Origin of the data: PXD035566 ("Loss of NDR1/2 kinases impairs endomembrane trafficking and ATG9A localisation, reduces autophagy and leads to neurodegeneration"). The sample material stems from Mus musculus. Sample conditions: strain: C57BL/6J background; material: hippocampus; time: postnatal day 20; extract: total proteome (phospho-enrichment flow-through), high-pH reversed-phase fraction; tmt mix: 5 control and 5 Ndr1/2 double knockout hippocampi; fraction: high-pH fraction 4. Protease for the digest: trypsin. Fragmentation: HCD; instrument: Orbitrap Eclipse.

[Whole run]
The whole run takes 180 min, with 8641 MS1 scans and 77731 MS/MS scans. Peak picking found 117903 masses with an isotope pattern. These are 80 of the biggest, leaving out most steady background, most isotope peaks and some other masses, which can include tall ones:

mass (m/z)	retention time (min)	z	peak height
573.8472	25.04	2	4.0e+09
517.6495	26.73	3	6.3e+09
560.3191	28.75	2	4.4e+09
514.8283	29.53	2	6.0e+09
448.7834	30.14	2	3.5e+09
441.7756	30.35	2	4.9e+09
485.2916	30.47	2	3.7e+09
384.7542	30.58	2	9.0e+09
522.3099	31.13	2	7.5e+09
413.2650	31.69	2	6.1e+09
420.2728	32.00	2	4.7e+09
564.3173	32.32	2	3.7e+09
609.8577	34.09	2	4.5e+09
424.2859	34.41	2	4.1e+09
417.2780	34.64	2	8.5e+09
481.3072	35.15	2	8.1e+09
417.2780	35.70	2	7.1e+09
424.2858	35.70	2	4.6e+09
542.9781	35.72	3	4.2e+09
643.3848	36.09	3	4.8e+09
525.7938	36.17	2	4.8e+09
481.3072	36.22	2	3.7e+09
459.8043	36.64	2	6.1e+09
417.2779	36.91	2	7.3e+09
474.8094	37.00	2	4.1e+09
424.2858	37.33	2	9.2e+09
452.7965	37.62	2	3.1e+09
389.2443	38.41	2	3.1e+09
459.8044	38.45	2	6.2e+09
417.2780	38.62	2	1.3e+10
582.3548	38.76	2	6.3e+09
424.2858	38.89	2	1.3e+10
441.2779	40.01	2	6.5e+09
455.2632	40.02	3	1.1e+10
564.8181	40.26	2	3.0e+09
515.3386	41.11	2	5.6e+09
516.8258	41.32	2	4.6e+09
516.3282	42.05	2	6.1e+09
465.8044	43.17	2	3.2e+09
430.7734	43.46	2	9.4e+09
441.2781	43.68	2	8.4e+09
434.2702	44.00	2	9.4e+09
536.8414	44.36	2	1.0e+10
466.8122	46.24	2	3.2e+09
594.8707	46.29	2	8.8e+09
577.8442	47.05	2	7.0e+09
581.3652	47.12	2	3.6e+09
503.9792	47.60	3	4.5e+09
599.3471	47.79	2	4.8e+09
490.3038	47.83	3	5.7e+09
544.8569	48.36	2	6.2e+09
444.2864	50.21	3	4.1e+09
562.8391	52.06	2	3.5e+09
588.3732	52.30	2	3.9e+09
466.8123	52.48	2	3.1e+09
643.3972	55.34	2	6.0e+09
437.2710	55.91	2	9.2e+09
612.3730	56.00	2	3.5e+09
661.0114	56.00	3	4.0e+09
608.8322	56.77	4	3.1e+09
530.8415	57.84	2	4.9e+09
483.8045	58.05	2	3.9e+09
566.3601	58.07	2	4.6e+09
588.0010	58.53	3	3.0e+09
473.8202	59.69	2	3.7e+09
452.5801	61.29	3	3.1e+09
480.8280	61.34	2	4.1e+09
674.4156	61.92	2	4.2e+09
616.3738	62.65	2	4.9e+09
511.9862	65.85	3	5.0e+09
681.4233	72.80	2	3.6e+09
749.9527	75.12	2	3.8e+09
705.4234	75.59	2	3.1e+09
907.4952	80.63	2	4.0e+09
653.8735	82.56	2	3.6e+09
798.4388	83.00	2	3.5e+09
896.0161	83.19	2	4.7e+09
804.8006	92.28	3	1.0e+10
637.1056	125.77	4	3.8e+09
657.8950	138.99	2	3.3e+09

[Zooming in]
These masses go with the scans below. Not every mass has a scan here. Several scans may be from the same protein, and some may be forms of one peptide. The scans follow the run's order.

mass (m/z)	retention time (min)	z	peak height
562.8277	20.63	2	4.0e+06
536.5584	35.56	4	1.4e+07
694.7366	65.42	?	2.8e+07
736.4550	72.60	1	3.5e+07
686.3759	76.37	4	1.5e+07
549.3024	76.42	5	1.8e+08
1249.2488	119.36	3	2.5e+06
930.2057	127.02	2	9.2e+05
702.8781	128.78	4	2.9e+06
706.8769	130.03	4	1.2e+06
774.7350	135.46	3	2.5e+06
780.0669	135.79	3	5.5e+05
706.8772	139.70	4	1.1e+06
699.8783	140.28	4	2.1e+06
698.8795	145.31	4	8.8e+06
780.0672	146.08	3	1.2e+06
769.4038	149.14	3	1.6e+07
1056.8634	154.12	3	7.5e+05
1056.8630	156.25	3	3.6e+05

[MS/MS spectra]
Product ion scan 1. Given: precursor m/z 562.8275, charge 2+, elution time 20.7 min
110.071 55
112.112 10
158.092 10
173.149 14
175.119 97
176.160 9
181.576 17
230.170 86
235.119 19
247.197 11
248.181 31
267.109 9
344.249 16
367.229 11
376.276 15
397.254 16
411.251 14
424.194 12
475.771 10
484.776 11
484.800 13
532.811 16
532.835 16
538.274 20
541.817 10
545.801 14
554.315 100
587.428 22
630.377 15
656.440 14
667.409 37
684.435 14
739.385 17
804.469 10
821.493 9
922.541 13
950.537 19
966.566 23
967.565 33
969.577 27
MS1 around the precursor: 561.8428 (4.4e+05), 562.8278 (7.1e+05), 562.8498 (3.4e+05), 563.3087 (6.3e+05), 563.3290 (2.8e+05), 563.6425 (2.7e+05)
Top candidate: (tmt)-RNALHER
Probability: 99%
Source protein: Spectrin alpha chain, non-erythrocytic 1 (Sptan1, P16546)
Peak labels: imm(H) (110.071); y1-NH3 (158.092); y1 (175.119); whole tag (230.170); int(HE) (267.109); b5 2+ (411.251); y3-NH3 (424.194); b6 2+ (475.771); a4 (656.440); b4-NH3 (667.409); b4 (684.435); y6 (739.385); b5-NH3 (804.469); b5 (821.493); a6 (922.541); b6 (950.537)

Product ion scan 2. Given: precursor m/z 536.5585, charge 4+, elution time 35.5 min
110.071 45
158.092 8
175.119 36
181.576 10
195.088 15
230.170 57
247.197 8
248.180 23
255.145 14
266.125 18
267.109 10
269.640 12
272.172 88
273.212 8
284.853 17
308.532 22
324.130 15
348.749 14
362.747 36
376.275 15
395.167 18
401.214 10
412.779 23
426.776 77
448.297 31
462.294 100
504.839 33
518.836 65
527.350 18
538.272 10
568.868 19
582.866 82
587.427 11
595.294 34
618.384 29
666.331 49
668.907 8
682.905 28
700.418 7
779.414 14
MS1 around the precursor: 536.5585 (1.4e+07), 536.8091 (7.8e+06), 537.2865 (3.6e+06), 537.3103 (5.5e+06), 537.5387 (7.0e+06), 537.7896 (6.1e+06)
Top candidate: (tmt)-K(tmt)HQALQAEIAGHEPR
Probability: 99%
Source protein: Spectrin alpha chain, non-erythrocytic 1 (Sptan1, P16546)
Peak labels: imm(H) (110.071); y1-NH3 (158.092); y1 (175.119); int(GH) (195.088); whole tag (230.170); y2-NH3 (255.145); int(HQ) (266.125); int(HE) (267.109); y4 2+ (269.640); y2 (272.172); b3 3+ (284.853); b4 3+ (308.532); int(GHE) (324.130); b2 2+ (362.747); int(AGHE) (395.167); y3 (401.214); b3 2+ (426.776); b4 2+ (462.294); b5 2+ (518.836); y4 (538.272); b6 2+ (582.866); b1 (587.427); y5 (595.294); b7 2+ (618.384); y6 (666.331); b8 2+ (682.905); y7 (779.414)

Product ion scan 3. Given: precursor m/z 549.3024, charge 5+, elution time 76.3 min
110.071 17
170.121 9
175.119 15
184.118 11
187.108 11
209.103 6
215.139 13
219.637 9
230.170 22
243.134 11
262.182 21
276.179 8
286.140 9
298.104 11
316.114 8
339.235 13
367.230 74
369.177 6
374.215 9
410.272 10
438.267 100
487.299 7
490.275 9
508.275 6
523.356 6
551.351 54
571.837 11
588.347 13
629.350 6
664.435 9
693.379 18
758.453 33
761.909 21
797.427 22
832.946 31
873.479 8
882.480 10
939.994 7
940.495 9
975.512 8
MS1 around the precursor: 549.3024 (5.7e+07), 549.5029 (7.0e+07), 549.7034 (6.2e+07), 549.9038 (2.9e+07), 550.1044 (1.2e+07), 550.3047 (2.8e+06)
Top candidate: (tmt)-HALLEADVAAHQDRIDGITIQAR
Probability: 99%
Source protein: Spectrin alpha chain, non-erythrocytic 1 (Sptan1, P16546)
Peak labels: imm(H) (110.071); y1 (175.119); b1 2+ (184.118); int(AH) (209.103); int(IT) (215.139); b2 2+ (219.637); whole tag (230.170); int(LE) (243.134); b3 2+ (276.179); int(ADV) (286.140); int(EAD-H2O) (298.104); int(EAD) (316.114); a1 (339.235); b1 (367.230); y3 (374.215); a2 (410.272); b2 (438.267); y4 (487.299); b7 2+ (490.275); y13 3+ (508.275); a3 (523.356); b3 (551.351); y10 2+ (571.837); y5 (588.347); y11 2+ (629.350); b4 (664.435); y12 2+ (693.379); y7 (758.453); y13 2+ (761.909); y14 2+ (797.427); y15 2+ (832.946); y8 (873.479); y16 2+ (882.480); y17 2+ (939.994); y17 2+ isotope (940.495); y18 2+ (975.512)

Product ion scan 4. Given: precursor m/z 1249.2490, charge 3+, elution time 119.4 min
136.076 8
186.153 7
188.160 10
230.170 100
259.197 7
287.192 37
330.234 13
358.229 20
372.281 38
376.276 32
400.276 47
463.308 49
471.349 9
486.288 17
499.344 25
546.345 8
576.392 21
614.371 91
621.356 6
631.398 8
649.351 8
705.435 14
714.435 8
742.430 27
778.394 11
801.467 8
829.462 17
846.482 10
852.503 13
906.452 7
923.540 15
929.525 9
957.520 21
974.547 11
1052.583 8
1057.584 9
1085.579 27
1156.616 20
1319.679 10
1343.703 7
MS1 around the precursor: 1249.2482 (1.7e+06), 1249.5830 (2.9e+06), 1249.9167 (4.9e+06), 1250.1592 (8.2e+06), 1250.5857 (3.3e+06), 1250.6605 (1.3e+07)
Top candidate: (tmt)-QQYEQC(cam)M(ox)DLQLFYRDTEQVDNWM(ox)SK(tmt)
Probability: 90%
Source protein: Spectrin alpha chain, non-erythrocytic 1 (Sptan1, P16546)
Peak labels: imm(Y) (136.076); whole tag (230.170); a1 (330.234); b1 (358.229); y1 (376.276); y2 (463.308); b2 (486.288); y3-CH4SO (546.345); a3 (621.356); b3 (649.351); b4 (778.394); b5 (906.452)
Likely also present: (tmt)-GIVDQSQQAYQEAFEISK(tmt), 2+, precursor 1250.16. Ions: b2 (400.276); b3 (499.344); y3 (576.392); b4 (614.371); y4 (705.435); b5 (742.430); b6 (829.462); y5 (852.503); y6 (923.540); b7 (957.520); y7 (1052.583); b8 (1085.579); b9 (1156.616); b10 (1319.679); y9 (1343.703)

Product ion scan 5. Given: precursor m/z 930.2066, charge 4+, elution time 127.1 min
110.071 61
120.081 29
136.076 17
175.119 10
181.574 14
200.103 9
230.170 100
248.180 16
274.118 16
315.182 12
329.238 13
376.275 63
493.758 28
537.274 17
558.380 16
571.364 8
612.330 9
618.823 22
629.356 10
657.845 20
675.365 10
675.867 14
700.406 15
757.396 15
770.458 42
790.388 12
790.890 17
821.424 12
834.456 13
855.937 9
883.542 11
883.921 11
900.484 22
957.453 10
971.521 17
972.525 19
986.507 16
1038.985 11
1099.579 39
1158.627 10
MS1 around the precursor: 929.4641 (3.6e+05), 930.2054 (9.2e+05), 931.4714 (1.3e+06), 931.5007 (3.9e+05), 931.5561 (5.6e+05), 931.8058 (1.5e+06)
Top candidate: (tmt)-RQDLEDSLQAQQYFADANEAESWMREK(tmt) selected as M+1
Probability: 85%
Source protein: Spectrin alpha chain, non-erythrocytic 1 (Sptan1, P16546)
Peak labels: imm(F) (120.081); imm(Y) (136.076); whole tag (230.170); b3 2+ (315.182); y1 (376.275); b6 2+ (493.758); b7 2+ (537.274); b3-NH3 (612.330); b3 (629.356); b9 2+ (657.845); b11 2+ (757.396); y11 2+ (790.388); y11 2+ isotope (790.890); b12 2+ (821.424); b6 (986.507)

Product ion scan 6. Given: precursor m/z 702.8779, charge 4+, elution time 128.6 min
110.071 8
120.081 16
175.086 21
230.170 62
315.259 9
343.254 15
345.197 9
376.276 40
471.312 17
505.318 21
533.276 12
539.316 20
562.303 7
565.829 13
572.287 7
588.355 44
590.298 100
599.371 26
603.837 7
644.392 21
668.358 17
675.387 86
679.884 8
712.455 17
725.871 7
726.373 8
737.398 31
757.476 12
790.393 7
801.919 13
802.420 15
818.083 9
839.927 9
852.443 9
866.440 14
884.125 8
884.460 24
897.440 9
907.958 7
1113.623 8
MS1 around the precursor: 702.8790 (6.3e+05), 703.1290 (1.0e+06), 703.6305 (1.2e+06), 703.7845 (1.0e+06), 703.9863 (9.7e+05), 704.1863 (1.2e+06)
Top candidate: (tmt)-LQQLFRDVEDEETW(ox)IREK(tmt)
Probability: 75%
Source protein: Spectrin alpha chain, non-erythrocytic 1 (Sptan1, P16546), if the peptide is right
Peak labels: imm(F) (120.081); whole tag (230.170); a1 (315.259); b1 (343.254); y1 (376.276); b2 (471.312); y2 (505.318); y6 2+ (539.316); b7 2+ (565.829); b3 (599.371); y7 2+ (603.837); y3-NH3 (644.392); y8 2+ (668.358); b9 2+ (679.884); b4 (712.455); y9 2+ (725.871); y9 2+ isotope (726.373); b10 2+ (737.398); y4-NH3 (757.476); y10 2+ (790.393); b11 2+ (801.919); b11 2+ isotope (802.420); y11 2+ (839.927); b12 2+ (866.440); y12 2+ (897.440); b13-H2O 2+ (907.958); b7-NH3 (1113.623)

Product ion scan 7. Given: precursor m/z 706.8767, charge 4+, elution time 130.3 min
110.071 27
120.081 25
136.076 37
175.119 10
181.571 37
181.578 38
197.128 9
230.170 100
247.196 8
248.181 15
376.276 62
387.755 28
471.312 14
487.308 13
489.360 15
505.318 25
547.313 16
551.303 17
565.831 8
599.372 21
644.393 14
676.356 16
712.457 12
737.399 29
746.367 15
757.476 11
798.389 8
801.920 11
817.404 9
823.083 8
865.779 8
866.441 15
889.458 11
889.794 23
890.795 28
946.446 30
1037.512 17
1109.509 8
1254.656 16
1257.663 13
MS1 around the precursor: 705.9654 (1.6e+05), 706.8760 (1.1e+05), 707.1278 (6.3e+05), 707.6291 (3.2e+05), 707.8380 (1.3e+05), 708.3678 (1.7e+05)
Top candidate: (tmt)-LQQLFRDVEDEETW(diox)IREK(tmt)
Probability: 90%
Source protein: Spectrin alpha chain, non-erythrocytic 1 (Sptan1, P16546)
Peak labels: imm(F) (120.081); whole tag (230.170); y1 (376.276); y4 2+ (387.755); b2 (471.312); y2-H2O (487.308); y2 (505.318); y6 2+ (547.313); b7 2+ (565.831); b3 (599.372); y3-NH3 (644.393); y8 2+ (676.356); b4 (712.457); b10 2+ (737.399); y4-NH3 (757.476); y10 2+ (798.389); b11 2+ (801.920); b12 2+ (866.441)

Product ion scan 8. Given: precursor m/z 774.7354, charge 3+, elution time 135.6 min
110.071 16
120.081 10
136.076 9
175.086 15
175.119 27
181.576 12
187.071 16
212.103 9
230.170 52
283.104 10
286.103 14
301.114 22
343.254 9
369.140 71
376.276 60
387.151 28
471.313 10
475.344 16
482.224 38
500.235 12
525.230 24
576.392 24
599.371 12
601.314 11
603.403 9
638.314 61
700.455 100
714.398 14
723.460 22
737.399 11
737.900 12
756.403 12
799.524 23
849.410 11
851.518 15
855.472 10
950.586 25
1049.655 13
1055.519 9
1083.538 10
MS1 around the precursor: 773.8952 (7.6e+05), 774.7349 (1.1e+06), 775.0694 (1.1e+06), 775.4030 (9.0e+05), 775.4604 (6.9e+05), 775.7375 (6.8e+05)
Top candidate: (tmt)-LQQLFRDVEDEETW(ox)IR
Probability: 35%
Source protein: Spectrin alpha chain, non-erythrocytic 1 (Sptan1, P16546), if the peptide is right
Peak labels: imm(F) (120.081); y1 (175.119); whole tag (230.170); b1 (343.254); b2 (471.313); b3 (599.371); b10 2+ (737.399); b10 2+ isotope (737.900); y6 (849.410)

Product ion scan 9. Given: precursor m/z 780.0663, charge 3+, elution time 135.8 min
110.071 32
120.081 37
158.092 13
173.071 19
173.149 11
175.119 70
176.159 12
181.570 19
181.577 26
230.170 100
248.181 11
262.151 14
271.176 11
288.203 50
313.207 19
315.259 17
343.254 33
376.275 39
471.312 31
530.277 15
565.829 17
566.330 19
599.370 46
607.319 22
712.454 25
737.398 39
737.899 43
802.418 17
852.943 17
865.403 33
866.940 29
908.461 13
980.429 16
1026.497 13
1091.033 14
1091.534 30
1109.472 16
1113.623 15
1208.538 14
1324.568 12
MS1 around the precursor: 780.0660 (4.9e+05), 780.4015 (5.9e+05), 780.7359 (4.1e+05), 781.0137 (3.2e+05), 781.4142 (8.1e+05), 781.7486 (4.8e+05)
Compared with scan 7, this peptide measures about 486.30 Da lighter. Recurring here: scan 7's b2, b3, b4, b7 2+ and b10 2+.
Top candidate: (tmt)-LQQLFRDVEDEETW(diox)IR
Probability: 90%
Source protein: Spectrin alpha chain, non-erythrocytic 1 (Sptan1, P16546)
Peak labels: imm(F) (120.081); y1-NH3 (158.092); y1 (175.119); whole tag (230.170); y2-NH3 (271.176); y2 (288.203); a1 (315.259); b1 (343.254); b2 (471.312); b7 2+ (565.829); b7 2+ isotope (566.330); b3 (599.370); y4 (607.319); b4 (712.454); b10 2+ (737.398); b10 2+ isotope (737.899); y6 (865.403); y7 (980.429); y8 (1109.472); b7-NH3 (1113.623); y9 (1208.538)

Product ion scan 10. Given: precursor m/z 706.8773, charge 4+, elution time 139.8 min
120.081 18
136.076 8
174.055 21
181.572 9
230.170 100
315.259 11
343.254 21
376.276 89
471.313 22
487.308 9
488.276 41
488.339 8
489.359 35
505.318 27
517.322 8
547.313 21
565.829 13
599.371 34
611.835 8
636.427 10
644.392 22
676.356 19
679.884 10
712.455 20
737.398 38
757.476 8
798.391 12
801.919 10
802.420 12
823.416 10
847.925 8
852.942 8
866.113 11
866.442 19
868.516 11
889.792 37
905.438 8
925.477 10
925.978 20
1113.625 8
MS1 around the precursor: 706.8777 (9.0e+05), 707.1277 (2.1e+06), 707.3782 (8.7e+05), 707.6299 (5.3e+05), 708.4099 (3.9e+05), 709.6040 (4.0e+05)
Same precursor as scan 7, but 9 min later. Shared peaks include scan 7's b10 2+, b11 2+, b12 2+, y1, y2, y6 2+, y8 2+ and y10 2+.
Top candidate: (tmt)-LQQLFRDVEDEETW(diox)IREK(tmt)
Probability: 85%
Source protein: Spectrin alpha chain, non-erythrocytic 1 (Sptan1, P16546)
Peak labels: imm(F) (120.081); whole tag (230.170); a1 (315.259); b1 (343.254); y1 (376.276); b2 (471.313); y2-H2O (487.308); y5-NH3 2+ (488.276); y2 (505.318); y6 2+ (547.313); b7 2+ (565.829); b3 (599.371); y7 2+ (611.835); y3-NH3 (644.392); y8 2+ (676.356); b9 2+ (679.884); b4 (712.455); b10 2+ (737.398); y4-NH3 (757.476); y10 2+ (798.391); b11 2+ (801.919); b11 2+ isotope (802.420); y11 2+ (847.925); b12 2+ (866.442); y12 2+ (905.438); b7-NH3 (1113.625)

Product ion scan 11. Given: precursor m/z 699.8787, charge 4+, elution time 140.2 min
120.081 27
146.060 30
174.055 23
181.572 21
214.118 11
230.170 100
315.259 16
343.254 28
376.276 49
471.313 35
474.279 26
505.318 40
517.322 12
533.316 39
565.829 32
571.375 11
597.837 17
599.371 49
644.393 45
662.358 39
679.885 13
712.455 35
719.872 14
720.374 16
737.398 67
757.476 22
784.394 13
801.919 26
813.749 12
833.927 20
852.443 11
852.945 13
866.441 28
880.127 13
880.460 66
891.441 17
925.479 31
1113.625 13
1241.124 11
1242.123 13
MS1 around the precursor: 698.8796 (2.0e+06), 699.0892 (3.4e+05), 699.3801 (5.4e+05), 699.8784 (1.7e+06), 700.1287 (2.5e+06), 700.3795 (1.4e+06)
Relative to scan 7, the neutral mass is about 27.99 Da lighter. Recurring here: scan 7's b3, b4, b7 2+, b10 2+, b11 2+, b12 2+, y1 and y2. Moved by the same mass, divided by the ion's charge: scan 7's y6 2+ to 533.316, y8 2+ to 662.358, y10 2+ to 784.394.
Top candidate: (tmt)-LQQLFRDVEDEETW(kyn)IREK(tmt)
Probability: 85%
Source protein: Spectrin alpha chain, non-erythrocytic 1 (Sptan1, P16546)
Peak labels: imm(F) (120.081); whole tag (230.170); a1 (315.259); b1 (343.254); y1 (376.276); b2 (471.313); y5-NH3 2+ (474.279); y2 (505.318); y6 2+ (533.316); b7 2+ (565.829); a3 (571.375); y7 2+ (597.837); b3 (599.371); y3-NH3 (644.393); y8 2+ (662.358); b9 2+ (679.885); b4 (712.455); y9 2+ (719.872); y9 2+ isotope (720.374); b10 2+ (737.398); y4-NH3 (757.476); y10 2+ (784.394); b11 2+ (801.919); y11 2+ (833.927); b12 2+ (866.441); y12 2+ (891.441); b7-NH3 (1113.625)

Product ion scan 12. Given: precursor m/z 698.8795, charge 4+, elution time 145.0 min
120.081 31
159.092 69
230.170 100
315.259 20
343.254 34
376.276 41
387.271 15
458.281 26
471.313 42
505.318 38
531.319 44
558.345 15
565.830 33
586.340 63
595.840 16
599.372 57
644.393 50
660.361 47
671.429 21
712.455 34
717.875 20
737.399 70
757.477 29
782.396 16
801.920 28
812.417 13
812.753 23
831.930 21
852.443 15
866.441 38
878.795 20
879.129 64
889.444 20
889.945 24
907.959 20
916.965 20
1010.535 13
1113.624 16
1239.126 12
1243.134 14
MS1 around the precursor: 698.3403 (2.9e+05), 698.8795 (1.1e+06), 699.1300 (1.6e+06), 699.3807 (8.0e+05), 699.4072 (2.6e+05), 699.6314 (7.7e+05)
Relative to scan 11, this peptide measures about 4.00 Da lighter. Shared peaks include scan 11's b3, b4, b7 2+, b10 2+, b11 2+, b12 2+, y1 and y2. Shifted by that mass, divided by the ion's charge: scan 11's y6 2+ to 531.319, y7 2+ to 595.840, y8 2+ to 660.361, y9 2+ to 717.875, y10 2+ to 782.396.
Top candidate: (tmt)-LQQLFRDVEDEETWIREK(tmt)
Probability: 99%
Source protein: Spectrin alpha chain, non-erythrocytic 1 (Sptan1, P16546)
Peak labels: imm(F) (120.081); imm(W) (159.092); whole tag (230.170); a1 (315.259); b1 (343.254); y1 (376.276); b2 (471.313); y2 (505.318); y6 2+ (531.319); b7 2+ (565.830); y7 2+ (595.840); b3 (599.372); y3-NH3 (644.393); y8 2+ (660.361); b4 (712.455); y9 2+ (717.875); b10 2+ (737.399); y4-NH3 (757.477); y10 2+ (782.396); b11 2+ (801.920); y11 2+ (831.930); b12 2+ (866.441); y12 2+ (889.444); y12 2+ isotope (889.945); b13-H2O 2+ (907.959); b13 2+ (916.965); b7-NH3 (1113.624)

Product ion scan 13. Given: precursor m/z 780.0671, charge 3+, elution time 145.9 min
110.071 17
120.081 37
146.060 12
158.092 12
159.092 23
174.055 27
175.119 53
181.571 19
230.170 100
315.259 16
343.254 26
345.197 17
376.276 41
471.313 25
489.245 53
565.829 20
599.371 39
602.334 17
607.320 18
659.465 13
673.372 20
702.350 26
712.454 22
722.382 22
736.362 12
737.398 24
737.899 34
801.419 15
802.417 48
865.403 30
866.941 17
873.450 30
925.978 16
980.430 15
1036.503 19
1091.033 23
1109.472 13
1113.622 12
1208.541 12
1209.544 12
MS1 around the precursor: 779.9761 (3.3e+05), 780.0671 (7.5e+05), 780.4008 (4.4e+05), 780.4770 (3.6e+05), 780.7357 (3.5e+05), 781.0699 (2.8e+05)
Same precursor as scan 9, but 10 min later. Recurring here: that scan's b7 2+, b10 2+, y1, y4, y6, y7, y8 and y9.
Top candidate: (tmt)-LQQLFRDVEDEETW(diox)IR
Probability: 85%
Source protein: Spectrin alpha chain, non-erythrocytic 1 (Sptan1, P16546)
Peak labels: imm(F) (120.081); y1-NH3 (158.092); imm(W) (159.092); y1 (175.119); whole tag (230.170); a1 (315.259); b1 (343.254); b2 (471.313); y3-NH3 (489.245); b7 2+ (565.829); b3 (599.371); y4 (607.320); b4 (712.454); y5 (736.362); b10 2+ (737.398); b10 2+ isotope (737.899); y6 (865.403); y7 (980.430); y8 (1109.472); b7-NH3 (1113.622); y9 (1208.541); y9 isotope (1209.544)

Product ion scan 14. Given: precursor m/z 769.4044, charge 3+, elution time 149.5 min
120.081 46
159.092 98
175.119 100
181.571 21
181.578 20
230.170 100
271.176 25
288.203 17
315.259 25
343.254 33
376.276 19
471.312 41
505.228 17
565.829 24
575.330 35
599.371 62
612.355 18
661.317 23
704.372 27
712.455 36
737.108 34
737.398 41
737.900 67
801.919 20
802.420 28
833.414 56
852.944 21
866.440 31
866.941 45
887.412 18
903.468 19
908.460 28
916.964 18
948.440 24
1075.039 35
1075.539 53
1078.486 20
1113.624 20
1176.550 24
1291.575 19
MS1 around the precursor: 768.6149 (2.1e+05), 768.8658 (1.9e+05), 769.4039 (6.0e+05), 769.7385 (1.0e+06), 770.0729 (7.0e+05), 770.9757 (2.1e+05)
Compared with scan 9, this peptide measures about 31.99 Da lighter. The peaks in common include that scan's b1, b2, b3, b4, b7 2+, b10 2+, y1 and y2. Moved by the same mass: scan 9's y4 to 575.330, y6 to 833.414, y7 to 948.440, y9 to 1176.550.
Top candidate: (tmt)-LQQLFRDVEDEETWIR
Probability: 99%
Source protein: Spectrin alpha chain, non-erythrocytic 1 (Sptan1, P16546)
Peak labels: imm(F) (120.081); imm(W) (159.092); y1 (175.119); whole tag (230.170); y2-NH3 (271.176); y2 (288.203); a1 (315.259); b1 (343.254); b2 (471.312); b7 2+ (565.829); y4 (575.330); b3 (599.371); y5 (704.372); b4 (712.455); b10 2+ (737.398); b10 2+ isotope (737.900); b11 2+ (801.919); b11 2+ isotope (802.420); y6 (833.414); b12 2+ (866.440); b12 2+ isotope (866.941); b13 2+ (916.964); y7 (948.440); b7-NH3 (1113.624); y9 (1176.550); y10 (1291.575)

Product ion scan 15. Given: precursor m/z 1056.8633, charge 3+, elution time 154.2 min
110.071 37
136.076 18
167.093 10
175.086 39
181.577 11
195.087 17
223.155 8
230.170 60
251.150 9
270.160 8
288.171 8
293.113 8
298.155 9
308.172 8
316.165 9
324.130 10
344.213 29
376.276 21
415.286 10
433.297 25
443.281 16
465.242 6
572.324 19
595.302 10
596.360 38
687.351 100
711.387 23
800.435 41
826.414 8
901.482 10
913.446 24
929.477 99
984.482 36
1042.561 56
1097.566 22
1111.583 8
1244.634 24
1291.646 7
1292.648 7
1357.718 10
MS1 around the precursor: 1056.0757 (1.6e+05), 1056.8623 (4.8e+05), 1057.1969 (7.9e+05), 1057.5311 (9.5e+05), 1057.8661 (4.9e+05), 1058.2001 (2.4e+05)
Top candidate: (tmt)-NVEDIELW(ox)LYEVEGHLASDDYGK(tmt)
Probability: 90%
Source protein: Spectrin alpha chain, non-erythrocytic 1 (Sptan1, P16546)
Peak labels: imm(H) (110.071); imm(Y) (136.076); int(GH-CO) (167.093); int(GH) (195.087); int(HL-CO) (223.155); whole tag (230.170); int(HL) (251.150); int(LW(ox)-CO) (288.171); int(YE) (293.113); int(GHL) (308.172); int(LW(ox)) (316.165); int(EGH) (324.130); b1 (344.213); y1 (376.276); a2 (415.286); y2 (433.297); b2 (443.281); b3 (572.324); y3 (596.360); b4 (687.351); y4 (711.387); b5 (800.435); y5 (826.414); a6 (901.482); y6 (913.446); b6 (929.477); y7 (984.482); b7 (1042.561); y8 (1097.566); b8 (1244.634); y10 (1291.646); y10 isotope (1292.648); b9 (1357.718)

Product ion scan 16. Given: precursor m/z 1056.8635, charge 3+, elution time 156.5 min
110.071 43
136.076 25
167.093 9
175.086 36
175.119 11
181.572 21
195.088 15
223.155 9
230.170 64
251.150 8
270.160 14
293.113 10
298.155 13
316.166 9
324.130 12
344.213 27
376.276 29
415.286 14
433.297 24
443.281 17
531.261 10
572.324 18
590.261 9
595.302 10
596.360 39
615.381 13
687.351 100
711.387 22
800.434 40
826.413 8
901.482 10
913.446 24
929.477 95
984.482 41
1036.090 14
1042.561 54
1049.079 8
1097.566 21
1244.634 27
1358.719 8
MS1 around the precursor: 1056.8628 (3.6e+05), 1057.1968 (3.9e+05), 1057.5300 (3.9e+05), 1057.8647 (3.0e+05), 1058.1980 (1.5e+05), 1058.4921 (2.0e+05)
The same precursor as scan 15, but 2 min later. The peaks in common include scan 15's y1, y2, y3, y4, y5, y6, y7 and y8.
Top candidate: (tmt)-NVEDIELW(ox)LYEVEGHLASDDYGK(tmt)
Probability: 90%
Source protein: Spectrin alpha chain, non-erythrocytic 1 (Sptan1, P16546)
Peak labels: imm(H) (110.071); imm(Y) (136.076); int(GH-CO) (167.093); int(GH) (195.088); int(HL-CO) (223.155); whole tag (230.170); int(HL) (251.150); int(YE) (293.113); int(LW(ox)) (316.166); int(EGH) (324.130); b1 (344.213); y1 (376.276); a2 (415.286); y2 (433.297); b2 (443.281); b3 (572.324); y3 (596.360); b4 (687.351); y4 (711.387); b5 (800.434); y5 (826.413); a6 (901.482); y6 (913.446); b6 (929.477); y7 (984.482); b7 (1042.561); y8 (1097.566); b8 (1244.634)

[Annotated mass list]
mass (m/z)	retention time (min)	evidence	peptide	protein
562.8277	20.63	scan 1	(tmt)-RNALHER	Sptan1
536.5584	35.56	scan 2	(tmt)-K(tmt)HQALQAEIAGHEPR	Sptan1
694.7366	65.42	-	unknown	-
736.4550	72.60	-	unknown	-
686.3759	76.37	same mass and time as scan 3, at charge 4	(tmt)-HALLEADVAAHQDRIDGITIQAR	Sptan1
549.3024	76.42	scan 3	(tmt)-HALLEADVAAHQDRIDGITIQAR	Sptan1
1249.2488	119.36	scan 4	(tmt)-QQYEQC(cam)M(ox)DLQLFYRDTEQVDNWM(ox)SK(tmt)	Sptan1
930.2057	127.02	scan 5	(tmt)-RQDLEDSLQAQQYFADANEAESWMREK(tmt) selected as M+1	Sptan1
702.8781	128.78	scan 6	(tmt)-LQQLFRDVEDEETW(ox)IREK(tmt) (uncertain)	Sptan1, if the peptide is right
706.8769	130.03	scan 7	(tmt)-LQQLFRDVEDEETW(diox)IREK(tmt)	Sptan1
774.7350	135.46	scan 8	(tmt)-LQQLFRDVEDEETW(ox)IR (only a guess)	Sptan1, if the peptide is right
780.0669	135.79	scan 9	(tmt)-LQQLFRDVEDEETW(diox)IR	Sptan1
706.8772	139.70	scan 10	(tmt)-LQQLFRDVEDEETW(diox)IREK(tmt)	Sptan1
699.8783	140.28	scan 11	(tmt)-LQQLFRDVEDEETW(kyn)IREK(tmt)	Sptan1
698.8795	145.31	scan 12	(tmt)-LQQLFRDVEDEETWIREK(tmt)	Sptan1
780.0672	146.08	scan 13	(tmt)-LQQLFRDVEDEETW(diox)IR	Sptan1
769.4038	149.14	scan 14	(tmt)-LQQLFRDVEDEETWIR	Sptan1
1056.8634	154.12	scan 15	(tmt)-NVEDIELW(ox)LYEVEGHLASDDYGK(tmt)	Sptan1
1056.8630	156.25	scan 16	(tmt)-NVEDIELW(ox)LYEVEGHLASDDYGK(tmt)	Sptan1

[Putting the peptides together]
- Scans 1, 2, 3, 4, 5, 7, 9, 10, 11, 12, 13, 14, 15 and 16: 8 peptides of Spectrin alpha chain, non-erythrocytic 1 (Sptan1, P16546). These scans cover residues 461-485, 555-561, 686-708, 720-742, 786-803, 825-839 and 883-909 of its 2472 residues. Scans 6 and 8 may belong here too.